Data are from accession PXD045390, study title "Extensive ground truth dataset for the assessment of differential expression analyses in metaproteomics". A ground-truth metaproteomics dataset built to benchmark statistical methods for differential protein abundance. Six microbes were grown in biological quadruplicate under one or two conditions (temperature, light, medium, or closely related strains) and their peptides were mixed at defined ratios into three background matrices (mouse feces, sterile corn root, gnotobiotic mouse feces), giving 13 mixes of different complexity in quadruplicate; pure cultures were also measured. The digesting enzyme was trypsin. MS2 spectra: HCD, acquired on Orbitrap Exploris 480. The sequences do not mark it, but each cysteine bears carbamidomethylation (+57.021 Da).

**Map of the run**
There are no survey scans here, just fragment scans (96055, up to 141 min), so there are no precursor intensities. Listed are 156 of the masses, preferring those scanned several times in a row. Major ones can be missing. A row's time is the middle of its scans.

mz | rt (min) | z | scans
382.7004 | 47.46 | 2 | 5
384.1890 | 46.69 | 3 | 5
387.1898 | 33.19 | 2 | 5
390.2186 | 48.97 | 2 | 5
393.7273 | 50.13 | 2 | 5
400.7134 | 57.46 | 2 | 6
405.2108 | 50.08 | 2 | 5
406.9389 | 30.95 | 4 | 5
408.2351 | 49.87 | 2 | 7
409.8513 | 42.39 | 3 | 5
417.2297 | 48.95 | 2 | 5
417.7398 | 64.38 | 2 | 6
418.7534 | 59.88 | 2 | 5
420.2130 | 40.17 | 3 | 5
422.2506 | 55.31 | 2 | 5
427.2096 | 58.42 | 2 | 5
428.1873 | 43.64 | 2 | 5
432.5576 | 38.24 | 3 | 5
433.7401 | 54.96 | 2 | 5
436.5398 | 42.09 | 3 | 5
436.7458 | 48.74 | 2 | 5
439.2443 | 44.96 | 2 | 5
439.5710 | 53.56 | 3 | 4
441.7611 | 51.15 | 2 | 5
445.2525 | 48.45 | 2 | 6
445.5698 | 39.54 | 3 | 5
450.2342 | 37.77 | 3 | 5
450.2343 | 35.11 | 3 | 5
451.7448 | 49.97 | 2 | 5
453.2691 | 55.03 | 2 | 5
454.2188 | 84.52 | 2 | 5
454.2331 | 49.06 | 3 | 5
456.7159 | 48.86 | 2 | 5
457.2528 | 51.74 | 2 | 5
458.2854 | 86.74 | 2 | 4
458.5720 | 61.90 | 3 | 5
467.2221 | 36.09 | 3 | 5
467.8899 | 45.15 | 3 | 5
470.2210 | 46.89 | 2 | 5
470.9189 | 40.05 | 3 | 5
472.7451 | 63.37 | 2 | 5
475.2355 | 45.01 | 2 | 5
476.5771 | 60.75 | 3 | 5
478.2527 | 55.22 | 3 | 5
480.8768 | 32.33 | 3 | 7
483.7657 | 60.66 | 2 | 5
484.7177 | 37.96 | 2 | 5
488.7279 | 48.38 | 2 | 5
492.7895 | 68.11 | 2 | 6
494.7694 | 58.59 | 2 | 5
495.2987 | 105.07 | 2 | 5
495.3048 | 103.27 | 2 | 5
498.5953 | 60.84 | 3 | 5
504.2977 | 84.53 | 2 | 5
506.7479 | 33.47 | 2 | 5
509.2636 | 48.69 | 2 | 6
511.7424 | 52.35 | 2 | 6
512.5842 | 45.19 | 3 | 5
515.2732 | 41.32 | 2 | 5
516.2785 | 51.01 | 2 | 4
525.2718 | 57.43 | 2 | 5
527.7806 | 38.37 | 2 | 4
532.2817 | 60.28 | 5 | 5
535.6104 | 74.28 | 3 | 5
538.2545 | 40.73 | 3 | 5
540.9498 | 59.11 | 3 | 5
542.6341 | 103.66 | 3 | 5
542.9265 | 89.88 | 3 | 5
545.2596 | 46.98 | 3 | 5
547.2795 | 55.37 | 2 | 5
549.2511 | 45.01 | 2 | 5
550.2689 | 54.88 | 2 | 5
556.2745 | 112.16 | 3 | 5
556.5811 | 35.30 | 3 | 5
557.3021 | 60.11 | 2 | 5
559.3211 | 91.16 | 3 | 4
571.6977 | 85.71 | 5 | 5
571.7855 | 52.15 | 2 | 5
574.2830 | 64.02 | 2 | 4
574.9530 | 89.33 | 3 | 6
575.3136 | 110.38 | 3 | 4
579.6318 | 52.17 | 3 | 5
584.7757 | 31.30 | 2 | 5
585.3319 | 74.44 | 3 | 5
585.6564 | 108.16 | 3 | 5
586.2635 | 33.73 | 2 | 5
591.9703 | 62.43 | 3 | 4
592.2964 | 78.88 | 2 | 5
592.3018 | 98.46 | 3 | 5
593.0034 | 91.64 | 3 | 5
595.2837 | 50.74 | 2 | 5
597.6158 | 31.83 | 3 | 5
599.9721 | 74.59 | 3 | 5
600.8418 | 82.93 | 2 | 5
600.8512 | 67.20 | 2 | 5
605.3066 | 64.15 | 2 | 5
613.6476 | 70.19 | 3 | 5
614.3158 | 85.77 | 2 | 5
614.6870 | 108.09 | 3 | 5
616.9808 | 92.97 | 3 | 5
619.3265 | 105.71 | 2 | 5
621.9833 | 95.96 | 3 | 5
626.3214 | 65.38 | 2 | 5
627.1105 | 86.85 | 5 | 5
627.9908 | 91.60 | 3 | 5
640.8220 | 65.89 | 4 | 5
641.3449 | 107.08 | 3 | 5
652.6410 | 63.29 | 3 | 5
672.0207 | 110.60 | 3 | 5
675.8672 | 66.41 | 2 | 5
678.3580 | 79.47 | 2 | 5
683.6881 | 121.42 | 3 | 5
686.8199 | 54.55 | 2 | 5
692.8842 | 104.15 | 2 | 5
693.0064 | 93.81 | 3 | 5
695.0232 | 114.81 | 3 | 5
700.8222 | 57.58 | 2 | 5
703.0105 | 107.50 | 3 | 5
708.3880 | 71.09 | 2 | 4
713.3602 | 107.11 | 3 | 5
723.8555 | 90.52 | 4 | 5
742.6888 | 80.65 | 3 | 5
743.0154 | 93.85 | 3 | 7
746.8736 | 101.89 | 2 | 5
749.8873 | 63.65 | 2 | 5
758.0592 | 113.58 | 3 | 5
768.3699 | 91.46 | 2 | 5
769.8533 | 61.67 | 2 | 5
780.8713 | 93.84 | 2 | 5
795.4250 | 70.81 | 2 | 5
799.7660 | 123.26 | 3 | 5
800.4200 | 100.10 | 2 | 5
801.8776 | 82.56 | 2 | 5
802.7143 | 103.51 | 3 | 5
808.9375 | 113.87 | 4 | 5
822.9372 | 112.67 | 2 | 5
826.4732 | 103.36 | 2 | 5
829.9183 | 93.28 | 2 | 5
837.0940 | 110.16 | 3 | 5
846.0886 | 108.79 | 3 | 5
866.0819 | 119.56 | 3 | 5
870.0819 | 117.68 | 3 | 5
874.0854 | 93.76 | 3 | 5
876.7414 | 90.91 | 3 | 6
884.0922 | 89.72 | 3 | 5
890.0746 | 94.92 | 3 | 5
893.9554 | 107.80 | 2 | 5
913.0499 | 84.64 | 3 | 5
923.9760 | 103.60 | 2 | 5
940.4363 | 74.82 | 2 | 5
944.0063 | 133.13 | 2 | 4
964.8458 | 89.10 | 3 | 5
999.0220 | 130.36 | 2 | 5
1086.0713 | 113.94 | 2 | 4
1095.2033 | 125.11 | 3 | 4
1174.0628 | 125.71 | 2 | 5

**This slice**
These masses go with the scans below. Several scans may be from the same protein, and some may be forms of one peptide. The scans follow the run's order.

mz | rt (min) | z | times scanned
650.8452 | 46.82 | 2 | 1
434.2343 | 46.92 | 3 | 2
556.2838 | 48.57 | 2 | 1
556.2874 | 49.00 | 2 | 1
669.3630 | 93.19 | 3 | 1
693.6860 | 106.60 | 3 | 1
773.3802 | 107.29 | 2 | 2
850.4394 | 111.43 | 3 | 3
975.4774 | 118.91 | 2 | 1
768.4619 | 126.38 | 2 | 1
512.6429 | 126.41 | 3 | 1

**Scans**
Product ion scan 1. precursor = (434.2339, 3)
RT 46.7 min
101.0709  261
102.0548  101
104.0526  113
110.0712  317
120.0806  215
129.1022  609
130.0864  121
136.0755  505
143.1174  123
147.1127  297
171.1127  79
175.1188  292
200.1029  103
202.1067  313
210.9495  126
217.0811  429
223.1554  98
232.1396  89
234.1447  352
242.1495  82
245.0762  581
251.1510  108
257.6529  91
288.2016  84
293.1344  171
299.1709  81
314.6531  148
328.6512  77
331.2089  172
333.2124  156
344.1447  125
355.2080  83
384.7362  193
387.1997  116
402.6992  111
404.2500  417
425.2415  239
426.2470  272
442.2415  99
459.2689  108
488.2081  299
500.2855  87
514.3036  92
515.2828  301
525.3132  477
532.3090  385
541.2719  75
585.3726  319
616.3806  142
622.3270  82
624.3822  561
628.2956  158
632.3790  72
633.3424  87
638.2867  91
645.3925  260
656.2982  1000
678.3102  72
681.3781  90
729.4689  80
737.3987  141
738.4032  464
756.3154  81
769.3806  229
Assigned peaks: 147.1127: y1 +K; 234.1447: y2 +S; 333.2124: y3 +V; 404.2500: y4 +A; 532.3090: y5 +Q; 645.3925: y6 +L; 488.2081: b4; 293.1344: b5^2 +P; 656.2982: b6 +A; 328.6512: b6^2; 769.3806: b7 +L; 129.1022: y1-H2O; 130.0864: y1-NH3; 515.2828: y5-NH3; 257.6529: y5-H2O^2; 638.2867: b6-H2O; 299.1709: int. QAV; 101.0709: immonium Q; 102.0548: immonium E
Peptide matches: {"DSREPALQAVSK": "confident, 99%"}
Source protein: exopolyphosphatase (ppx, Q1MIW5, Rhizobium johnstonii)

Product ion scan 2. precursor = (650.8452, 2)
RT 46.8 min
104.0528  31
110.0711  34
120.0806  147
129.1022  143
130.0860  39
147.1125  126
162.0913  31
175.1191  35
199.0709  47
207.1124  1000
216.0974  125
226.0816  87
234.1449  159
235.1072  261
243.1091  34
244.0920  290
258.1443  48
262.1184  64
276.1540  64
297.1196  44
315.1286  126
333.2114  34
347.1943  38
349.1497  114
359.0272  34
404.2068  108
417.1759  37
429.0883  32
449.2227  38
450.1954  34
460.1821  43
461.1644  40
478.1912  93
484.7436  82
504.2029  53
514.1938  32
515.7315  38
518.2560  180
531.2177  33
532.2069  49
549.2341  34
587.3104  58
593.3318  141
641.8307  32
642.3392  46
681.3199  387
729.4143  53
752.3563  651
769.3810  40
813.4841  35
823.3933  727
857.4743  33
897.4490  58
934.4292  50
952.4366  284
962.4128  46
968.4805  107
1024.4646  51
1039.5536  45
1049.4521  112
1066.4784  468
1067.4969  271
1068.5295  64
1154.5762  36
The same neutral mass as scan 1, in a different charge state and at about the same time. The peaks in common include that scan's b7, y1, y2 and y3.
Assigned peaks: 147.1125: y1 +K; 234.1449: y2 +S; 333.2114: y3 +V; 813.4841: y8; 593.3318: y11^2 +SRE; 769.3810: b7; 897.4490: b8 +Q; 449.2227: b8^2; 968.4805: b9 +A; 484.7436: b9^2; 1154.5762: b11 +VS; 129.1022: y1-H2O; 130.0860: y1-NH3; 752.3563: b7-NH3; 641.8307: p-H2O^2; 642.3392: p-NH3^2; 258.1443: int. AVS
Peptide matches: {"DSREPALQAVSK": "confident, 99%"}
Source protein: exopolyphosphatase (ppx, Q1MIW5, Rhizobium johnstonii)
Apparently also in the isolation window: SFNEAAYNGAEK/2 at m/z 650.79, with 235.1072: b2; 276.1540: y2; 347.1943: y3; 349.1497: b3; 478.1912: b4; 518.2560: y5; 681.3199: y6; 823.3933: y8; 952.4366: y9; 1066.4784: y10

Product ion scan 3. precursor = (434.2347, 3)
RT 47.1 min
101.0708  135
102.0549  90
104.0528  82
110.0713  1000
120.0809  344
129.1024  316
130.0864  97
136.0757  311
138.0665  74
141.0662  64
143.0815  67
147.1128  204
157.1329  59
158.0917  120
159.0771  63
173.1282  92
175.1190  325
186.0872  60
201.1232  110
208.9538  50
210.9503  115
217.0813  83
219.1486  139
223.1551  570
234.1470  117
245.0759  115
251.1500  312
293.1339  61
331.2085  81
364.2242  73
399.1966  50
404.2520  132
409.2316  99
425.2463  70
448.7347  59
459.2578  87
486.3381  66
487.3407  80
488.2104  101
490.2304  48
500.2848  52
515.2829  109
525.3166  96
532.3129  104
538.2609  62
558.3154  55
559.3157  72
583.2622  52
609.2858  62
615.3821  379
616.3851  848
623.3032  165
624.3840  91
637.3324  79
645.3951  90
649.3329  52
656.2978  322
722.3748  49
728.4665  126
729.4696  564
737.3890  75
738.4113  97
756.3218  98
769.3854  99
Same precursor as scan 1 and at about the same time. Recurring here: that scan's b5^2, b6, b7, y1, y2, y4, y5 and y6.
Assigned peaks: 147.1128: y1 +K; 234.1470: y2 +S; 404.2520: y4 +AV; 532.3129: y5 +Q; 645.3951: y6 +L; 488.2104: b4; 293.1339: b5^2 +P; 656.2978: b6 +A; 769.3854: b7 +L; 129.1024: y1-H2O; 130.0864: y1-NH3; 515.2829: y5-NH3; 101.0708: immonium Q; 102.0549: immonium E
Peptide matches: {"DSREPALQAVSK": "fairly confident, 90%"}
Source protein: exopolyphosphatase (ppx, Q1MIW5, Rhizobium johnstonii)

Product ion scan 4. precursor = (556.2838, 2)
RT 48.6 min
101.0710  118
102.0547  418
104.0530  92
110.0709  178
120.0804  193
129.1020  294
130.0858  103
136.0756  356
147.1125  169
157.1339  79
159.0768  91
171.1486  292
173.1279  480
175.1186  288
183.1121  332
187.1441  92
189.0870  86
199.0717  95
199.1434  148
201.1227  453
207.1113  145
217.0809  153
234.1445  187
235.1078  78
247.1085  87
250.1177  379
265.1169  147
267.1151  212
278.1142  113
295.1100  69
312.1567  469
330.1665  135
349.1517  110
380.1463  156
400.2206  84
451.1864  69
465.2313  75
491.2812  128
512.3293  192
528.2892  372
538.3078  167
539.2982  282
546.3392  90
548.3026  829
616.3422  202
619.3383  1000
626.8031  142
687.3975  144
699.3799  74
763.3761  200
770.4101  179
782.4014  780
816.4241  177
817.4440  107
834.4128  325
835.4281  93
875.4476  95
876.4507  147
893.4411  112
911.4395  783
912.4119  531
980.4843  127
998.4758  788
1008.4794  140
Assigned peaks: 147.1125: y1 +K; 234.1445: y2 +S; 491.2812: y5 +GSL; 548.3026: y6 +G; 619.3383: y7 +A; 782.4014: y8 +Y; 911.4395: y9 +E; 998.4758: y10 +S; 201.1227: b2 +LS; 330.1665: b3 +E; 129.1020: y1-H2O; 130.0858: y1-NH3; 893.4411: y9-H2O; 183.1121: b2-H2O; 312.1567: b3-H2O; 173.1279: a2; 189.0870: int. SE-CO; 199.0717: int. SE-H2O; 207.1113: int. YA-CO; 217.0809: int. SE; 235.1078: int. YA; 349.1517: int. YAGG; 380.1463: int. SEY; 102.0547: immonium E; 136.0756: immonium Y
Peptide matches: {"LSEYAGGSLSK": "confident, 99%"}
Source protein: exopolyphosphatase (ppx, Q1MIW5, Rhizobium johnstonii)

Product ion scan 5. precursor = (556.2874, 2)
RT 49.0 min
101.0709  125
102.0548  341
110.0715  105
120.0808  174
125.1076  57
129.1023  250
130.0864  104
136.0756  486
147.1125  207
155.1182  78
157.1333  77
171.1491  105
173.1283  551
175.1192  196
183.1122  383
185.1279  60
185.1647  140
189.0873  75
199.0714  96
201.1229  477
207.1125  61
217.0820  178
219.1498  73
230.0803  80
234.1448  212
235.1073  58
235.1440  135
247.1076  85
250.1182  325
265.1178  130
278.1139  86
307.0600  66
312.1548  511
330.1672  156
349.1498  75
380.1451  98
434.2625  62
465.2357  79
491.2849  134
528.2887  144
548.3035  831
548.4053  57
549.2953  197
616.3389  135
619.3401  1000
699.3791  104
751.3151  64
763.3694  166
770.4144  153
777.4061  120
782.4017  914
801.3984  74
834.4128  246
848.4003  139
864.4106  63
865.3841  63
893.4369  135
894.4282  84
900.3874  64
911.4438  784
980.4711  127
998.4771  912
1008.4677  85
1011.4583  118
The same precursor as scan 4 and at about the same time. The peaks in common include scan 4's y1, y2, y5, y6, y7, y8, y9 and y10.
Assigned peaks: 147.1125: y1 +K; 234.1448: y2 +S; 434.2625: y4 +SL; 491.2849: y5 +G; 548.3035: y6 +G; 619.3401: y7 +A; 782.4017: y8 +Y; 911.4438: y9 +E; 998.4771: y10 +S; 201.1229: b2 +LS; 330.1672: b3 +E; 129.1023: y1-H2O; 130.0864: y1-NH3; 893.4369: y9-H2O; 894.4282: y9-NH3; 980.4711: y10-H2O; 183.1122: b2-H2O; 312.1548: b3-H2O; 173.1283: a2; 189.0873: int. SE-CO; 199.0714: int. SE-H2O; 207.1125: int. YA-CO; 217.0820: int. SE; 235.1073: int. YA; 349.1498: int. YAGG; 380.1451: int. SEY; 102.0548: immonium E; 136.0756: immonium Y
Peptide matches: {"LSEYAGGSLSK": "confident, 99%"}
Source protein: exopolyphosphatase (ppx, Q1MIW5, Rhizobium johnstonii)

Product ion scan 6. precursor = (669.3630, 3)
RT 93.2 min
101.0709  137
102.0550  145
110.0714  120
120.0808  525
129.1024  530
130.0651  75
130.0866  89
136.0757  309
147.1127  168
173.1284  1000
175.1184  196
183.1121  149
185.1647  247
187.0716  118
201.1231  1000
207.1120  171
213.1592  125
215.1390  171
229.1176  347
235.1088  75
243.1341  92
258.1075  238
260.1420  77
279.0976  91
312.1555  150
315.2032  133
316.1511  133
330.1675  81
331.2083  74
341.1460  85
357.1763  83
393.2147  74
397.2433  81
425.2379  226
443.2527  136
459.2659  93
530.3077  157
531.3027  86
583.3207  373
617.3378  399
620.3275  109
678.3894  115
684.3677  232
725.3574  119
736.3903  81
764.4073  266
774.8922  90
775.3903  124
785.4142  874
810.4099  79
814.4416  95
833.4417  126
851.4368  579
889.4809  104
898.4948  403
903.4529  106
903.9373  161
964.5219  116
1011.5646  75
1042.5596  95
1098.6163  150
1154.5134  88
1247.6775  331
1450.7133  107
Assigned peaks: 175.1184: y1 +R; 331.2083: y3 +GV; 459.2659: y4 +Q; 530.3077: y5 +A; 617.3378: y6 +S; 764.4073: y7 +F; 851.4368: y8 +S; 964.5219: y9 +I; 1247.6775: y12 +PSV; 889.4809: y17^2; 229.1176: b2 +EV; 1042.5596: b10; 102.0550: a1; 201.1231: a2; 397.2433: int. PSVI; 101.0709: immonium Q; 120.0808: immonium F
Peptide matches: {"EVLSAMKPSVISFSAQGVR": "confident, 99%"}
Source protein: exopolyphosphatase (ppx, Q1MIW5, Rhizobium johnstonii)

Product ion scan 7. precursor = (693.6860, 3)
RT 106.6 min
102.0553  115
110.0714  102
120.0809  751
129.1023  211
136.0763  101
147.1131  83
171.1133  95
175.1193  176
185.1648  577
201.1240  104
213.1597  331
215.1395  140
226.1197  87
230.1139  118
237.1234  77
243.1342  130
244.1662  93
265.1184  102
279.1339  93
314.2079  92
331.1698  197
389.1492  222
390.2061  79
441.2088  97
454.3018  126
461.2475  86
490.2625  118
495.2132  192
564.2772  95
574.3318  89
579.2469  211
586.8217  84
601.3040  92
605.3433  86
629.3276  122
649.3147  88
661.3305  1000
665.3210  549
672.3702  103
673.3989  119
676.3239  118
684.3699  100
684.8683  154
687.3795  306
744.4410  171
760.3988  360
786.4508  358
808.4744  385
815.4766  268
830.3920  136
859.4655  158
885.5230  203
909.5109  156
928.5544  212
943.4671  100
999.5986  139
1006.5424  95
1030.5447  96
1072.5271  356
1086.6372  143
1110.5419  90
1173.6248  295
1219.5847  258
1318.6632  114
Assigned peaks: 175.1193: y1 +R; 564.2772: y4 +PEY; 661.3305: y5 +P; 331.1698: y5^2; 760.3988: y6 +V; 859.4655: y7 +V; 1006.5424: y8 +F; 390.2061: b4; 830.3920: b8; 943.4671: b9 +L; 1072.5271: b10 +E; 1219.5847: b11 +F; 1318.6632: b12 +V; 102.0553: immonium E; 120.0809: immonium F; 136.0763: immonium Y
Peptide matches: {"KSSSPDLDLEFVVPPEYR as its M+1 isotope": "tentative, 50%", "KSSSPDIDLEFVVPPEYR as its M+1 isotope": "tentative, 50%"}
I/L variants: identical fragment masses.
Source protein: exopolyphosphatase (ppx, Q1MIW5, Rhizobium johnstonii)

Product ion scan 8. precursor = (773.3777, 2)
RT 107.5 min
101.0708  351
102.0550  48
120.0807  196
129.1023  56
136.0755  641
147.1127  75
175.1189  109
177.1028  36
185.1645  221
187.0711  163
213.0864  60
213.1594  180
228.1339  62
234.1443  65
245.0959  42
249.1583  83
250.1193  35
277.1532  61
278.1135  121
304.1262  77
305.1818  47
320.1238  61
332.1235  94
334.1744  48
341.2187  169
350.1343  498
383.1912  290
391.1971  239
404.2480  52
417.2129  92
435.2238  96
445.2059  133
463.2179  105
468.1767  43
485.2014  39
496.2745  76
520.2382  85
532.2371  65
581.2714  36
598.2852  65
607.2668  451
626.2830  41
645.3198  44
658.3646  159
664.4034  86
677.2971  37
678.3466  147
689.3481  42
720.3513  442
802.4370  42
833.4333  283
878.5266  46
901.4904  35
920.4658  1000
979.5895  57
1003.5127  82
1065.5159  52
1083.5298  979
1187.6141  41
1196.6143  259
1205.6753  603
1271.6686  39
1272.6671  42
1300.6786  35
Assigned peaks: 175.1189: y1 +R; 391.1971: y3 +SE; 520.2382: y4 +E; 607.2668: y5 +S; 720.3513: y6 +L; 833.4333: y7 +L; 920.4658: y8 +S; 1083.5298: y9 +Y; 1196.6143: y10 +L; 187.0711: b2 +EG; 350.1343: b3 +Y; 463.2179: b4 +L; 626.2830: b5 +Y; 1065.5159: y9-H2O; 332.1235: b3-H2O; 445.2059: b4-H2O; 102.0550: a1; 435.2238: a4; 598.2852: a5; 249.1583: int. YL-CO; 277.1532: int. YL; 334.1744: int. GYL; 136.0755: immonium Y
Peptide matches: {"EGYLYSLLSESER": "confident, 99%"}
Source protein: exopolyphosphatase (ppx, Q1MIW5, Rhizobium johnstonii)
Apparently also in the isolation window: LVQPETTLFIVASK/2 at m/z 773.45, with 147.1127: y1; 213.1594: b2; 234.1443: y2; 305.1818: y3; 341.2187: b3; 404.2480: y4; 664.4034: y6; 1205.6753: y11

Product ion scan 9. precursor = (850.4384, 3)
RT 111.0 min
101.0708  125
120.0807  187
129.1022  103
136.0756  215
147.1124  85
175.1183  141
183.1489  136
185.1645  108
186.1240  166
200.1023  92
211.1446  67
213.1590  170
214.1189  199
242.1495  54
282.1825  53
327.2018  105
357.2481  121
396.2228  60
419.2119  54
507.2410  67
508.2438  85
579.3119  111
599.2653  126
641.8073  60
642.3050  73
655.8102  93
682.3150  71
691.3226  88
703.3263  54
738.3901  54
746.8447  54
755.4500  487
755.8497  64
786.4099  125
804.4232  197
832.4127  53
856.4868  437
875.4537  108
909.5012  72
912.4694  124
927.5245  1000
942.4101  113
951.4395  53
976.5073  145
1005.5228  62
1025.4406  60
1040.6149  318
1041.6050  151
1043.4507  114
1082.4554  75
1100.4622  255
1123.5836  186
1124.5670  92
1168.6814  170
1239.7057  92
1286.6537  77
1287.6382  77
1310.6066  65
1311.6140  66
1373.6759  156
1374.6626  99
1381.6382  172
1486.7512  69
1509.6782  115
Assigned peaks: 175.1183: y1 +R; 755.4500: y6; 856.4868: y7 +T; 927.5245: y8 +A; 1040.6149: y9 +I; 1168.6814: y10 +Q; 1239.7057: y11 +A; 942.4101: b9; 1043.4507: b10 +T; 1100.4622: b11 +G; 599.2653: b12^2 +P; 1310.6066: b13 +L; 655.8102: b13^2; 1381.6382: b14 +A; 691.3226: b14^2; 1509.6782: b15 +Q; 1123.5836: b22^2; 909.5012: y8-H2O; 1025.4406: b10-H2O; 1082.4554: b11-H2O; 682.3150: b14-H2O^2; 746.8447: b15-NH3^2; 183.1489: int. PL-CO; 200.1023: int. AQ; 211.1446: int. PL; 242.1495: int. QI; 282.1825: int. PLA; 101.0708: immonium Q; 120.0807: immonium F; 1311.6140: b13 iso1
Peptide matches: {"FEGLHDDGATGPLAQIATPQLIER": "confident, 99%"}
Source protein: exopolyphosphatase (ppx, Q1MIW5, Rhizobium johnstonii)

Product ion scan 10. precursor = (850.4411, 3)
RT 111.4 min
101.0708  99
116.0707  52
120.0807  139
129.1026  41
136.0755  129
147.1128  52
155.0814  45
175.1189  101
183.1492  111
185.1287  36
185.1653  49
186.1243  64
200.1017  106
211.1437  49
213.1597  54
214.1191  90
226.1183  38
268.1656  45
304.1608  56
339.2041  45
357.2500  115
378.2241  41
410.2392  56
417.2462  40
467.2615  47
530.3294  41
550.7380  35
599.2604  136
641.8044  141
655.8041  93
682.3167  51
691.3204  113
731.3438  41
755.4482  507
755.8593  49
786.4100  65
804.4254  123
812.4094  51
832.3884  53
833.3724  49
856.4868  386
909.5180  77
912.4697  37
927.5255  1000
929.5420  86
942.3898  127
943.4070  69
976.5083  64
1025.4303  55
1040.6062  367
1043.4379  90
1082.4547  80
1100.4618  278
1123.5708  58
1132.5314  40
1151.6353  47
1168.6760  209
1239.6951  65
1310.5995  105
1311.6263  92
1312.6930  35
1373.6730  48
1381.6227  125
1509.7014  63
The same precursor as scan 9 and at about the same time. Recurring here: scan 9's b22^2, y1, y6, y7, y8, y9, y10 and y11.
Assigned peaks: 175.1189: y1 +R; 304.1608: y2 +E; 417.2462: y3 +I; 530.3294: y4 +L; 755.4482: y6 +PQ; 378.2241: y6^2; 856.4868: y7 +T; 927.5255: y8 +A; 1040.6062: y9 +I; 1168.6760: y10 +Q; 1239.6951: y11 +A; 942.3898: b9; 1043.4379: b10 +T; 1100.4618: b11 +G; 550.7380: b11^2; 599.2604: b12^2 +P; 1310.5995: b13 +L; 655.8041: b13^2; 1381.6227: b14 +A; 691.3204: b14^2; 1509.7014: b15 +Q; 1123.5708: b22^2; 909.5180: y8-H2O; 1151.6353: y10-NH3; 1025.4303: b10-H2O; 1082.4547: b11-H2O; 682.3167: b14-H2O^2; 155.0814: int. GP; 183.1492: int. PL-CO; 185.1287: int. LA; 200.1017: int. AQ; 211.1437: int. PL; 226.1183: int. PQ; 268.1656: int. GPL; 339.2041: int. PQL; 410.2392: int. PLAQ; 101.0708: immonium Q; 120.0807: immonium F
Peptide matches: {"FEGLHDDGATGPLAQIATPQLIER": "confident, 99%"}
Source protein: exopolyphosphatase (ppx, Q1MIW5, Rhizobium johnstonii)

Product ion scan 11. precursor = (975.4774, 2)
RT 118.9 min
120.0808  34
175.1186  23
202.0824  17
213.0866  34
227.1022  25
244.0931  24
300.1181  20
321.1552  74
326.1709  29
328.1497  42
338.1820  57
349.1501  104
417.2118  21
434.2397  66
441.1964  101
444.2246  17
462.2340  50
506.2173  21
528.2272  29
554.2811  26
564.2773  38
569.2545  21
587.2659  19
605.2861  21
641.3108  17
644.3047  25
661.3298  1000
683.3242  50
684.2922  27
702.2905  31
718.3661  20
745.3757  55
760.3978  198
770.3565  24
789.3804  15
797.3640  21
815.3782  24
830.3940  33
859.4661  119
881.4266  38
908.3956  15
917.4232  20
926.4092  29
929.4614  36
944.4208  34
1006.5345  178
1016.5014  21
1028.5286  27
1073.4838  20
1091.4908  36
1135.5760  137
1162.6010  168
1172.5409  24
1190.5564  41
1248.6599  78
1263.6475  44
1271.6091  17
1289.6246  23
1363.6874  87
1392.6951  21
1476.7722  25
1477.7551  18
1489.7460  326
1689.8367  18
Assigned peaks: 175.1186: y1 +R; 338.1820: y2 +Y; 564.2773: y4 +PE; 661.3298: y5 +P; 760.3978: y6 +V; 859.4661: y7 +V; 1006.5345: y8 +F; 1135.5760: y9 +E; 1248.6599: y10 +L; 1363.6874: y11 +D; 1476.7722: y12 +L; 587.2659: b6; 702.2905: b7 +D; 815.3782: b8 +L; 944.4208: b9 +E; 1091.4908: b10 +F; 1190.5564: b11 +V; 1289.6246: b12 +V; 321.1552: y2-NH3; 644.3047: y5-NH3; 244.0931: b3-H2O; 569.2545: b6-H2O; 797.3640: b8-H2O; 926.4092: b9-H2O; 1073.4838: b10-H2O; 1172.5409: b11-H2O; 1271.6091: b12-H2O; 213.0866: int. PD; 227.1022: int. PE; 300.1181: int. SPD; 326.1709: int. PDL; 441.1964: int. PDLD; 554.2811: int. PDLDL; 683.3242: int. PDLDLE; 120.0808: immonium F
Peptide matches: {"SSSPDLDLEFVVPPEYR": "tentative, 50%", "SSSPDIDLEFVVPPEYR": "tentative, 50%"}
I/L variants: identical fragment masses.
Source protein: exopolyphosphatase (ppx, Q1MIW5, Rhizobium johnstonii)

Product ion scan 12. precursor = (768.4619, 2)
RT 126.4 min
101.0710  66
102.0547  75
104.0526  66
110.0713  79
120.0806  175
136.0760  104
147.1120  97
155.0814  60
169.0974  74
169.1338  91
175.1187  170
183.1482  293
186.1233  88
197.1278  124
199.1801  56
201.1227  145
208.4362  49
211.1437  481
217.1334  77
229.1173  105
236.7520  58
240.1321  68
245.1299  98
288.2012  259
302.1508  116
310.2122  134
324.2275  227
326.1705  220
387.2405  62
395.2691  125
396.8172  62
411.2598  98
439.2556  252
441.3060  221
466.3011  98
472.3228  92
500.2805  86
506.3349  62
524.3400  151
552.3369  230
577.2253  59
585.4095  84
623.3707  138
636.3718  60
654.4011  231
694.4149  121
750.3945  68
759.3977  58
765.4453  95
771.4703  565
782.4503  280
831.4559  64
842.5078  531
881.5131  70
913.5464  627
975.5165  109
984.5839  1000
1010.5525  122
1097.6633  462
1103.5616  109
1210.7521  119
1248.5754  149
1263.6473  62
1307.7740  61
Assigned peaks: 175.1187: y1 +R; 288.2012: y2 +L; 472.3228: y4 +AI; 585.4095: y5 +L; 771.4703: y7 +GE; 842.5078: y8 +A; 913.5464: y9 +A; 984.5839: y10 +A; 1097.6633: y11 +L; 1210.7521: y12 +L; 654.4011: y13^2 +P; 229.1173: b2 +LD; 326.1705: b3 +P; 439.2556: b4 +L; 552.3369: b5 +L; 623.3707: b6 +A; 694.4149: b7 +A; 765.4453: b8 +A; 201.1227: a2; 411.2598: a4; 524.3400: a5; 183.1482: int. PL-CO; 211.1437: int. PL; 324.2275: int. PLL; 466.3011: int. PLLAA; 102.0547: immonium E
Peptide matches: {"LDPLLAAAGELAILR": "confident, 99%"}
Source protein: exopolyphosphatase (ppx, Q1MIW5, Rhizobium johnstonii)

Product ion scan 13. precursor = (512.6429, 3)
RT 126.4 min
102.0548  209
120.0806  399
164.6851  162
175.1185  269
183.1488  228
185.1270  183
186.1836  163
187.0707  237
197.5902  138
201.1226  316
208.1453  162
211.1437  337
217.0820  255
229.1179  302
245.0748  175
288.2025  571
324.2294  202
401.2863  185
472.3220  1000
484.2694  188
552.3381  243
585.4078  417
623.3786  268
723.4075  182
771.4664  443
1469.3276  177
The same neutral mass as scan 12, at another charge and at about the same time. Shared peaks include scan 12's b2, b5, b6, y1, y2, y4, y5 and y7.
Assigned peaks: 175.1185: y1 +R; 288.2025: y2 +L; 401.2863: y3 +I; 472.3220: y4 +A; 585.4078: y5 +L; 771.4664: y7 +GE; 229.1179: b2 +LD; 552.3381: b5 +PLL; 623.3786: b6 +A; 201.1226: a2; 183.1488: int. PL-CO; 185.1270: int. LA; 187.0707: int. GE; 211.1437: int. PL; 324.2294: int. PLL; 102.0548: immonium E
Peptide matches: {"LDPLLAAAGELAILR": "confident, 99%"}
Source protein: exopolyphosphatase (ppx, Q1MIW5, Rhizobium johnstonii)

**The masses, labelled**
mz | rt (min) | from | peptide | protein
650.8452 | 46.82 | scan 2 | DSREPALQAVSK | ppx
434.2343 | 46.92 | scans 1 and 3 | DSREPALQAVSK | ppx
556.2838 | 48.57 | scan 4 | LSEYAGGSLSK | ppx
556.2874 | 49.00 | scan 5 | LSEYAGGSLSK | ppx
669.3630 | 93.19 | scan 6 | EVLSAMKPSVISFSAQGVR | ppx
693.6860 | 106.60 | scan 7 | KSSSPDLDLEFVVPPEYR as its M+1 isotope (I or L uncertain) | ppx
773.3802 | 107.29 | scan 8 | EGYLYSLLSESER | ppx
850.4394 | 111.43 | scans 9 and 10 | FEGLHDDGATGPLAQIATPQLIER | ppx
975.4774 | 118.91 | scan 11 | SSSPDLDLEFVVPPEYR (I or L uncertain) | ppx
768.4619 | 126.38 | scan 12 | LDPLLAAAGELAILR | ppx
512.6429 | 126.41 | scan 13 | LDPLLAAAGELAILR | ppx

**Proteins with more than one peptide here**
- Scans 1, 2, 3, 4, 5, 6, 7, 8, 9, 10, 11, 12 and 13: 8 peptides of exopolyphosphatase (ppx, Q1MIW5, Rhizobium johnstonii). These scans cover residues 174-184, 254-265, 280-311, 313-327, 410-433 and 462-479 of its 506 residues.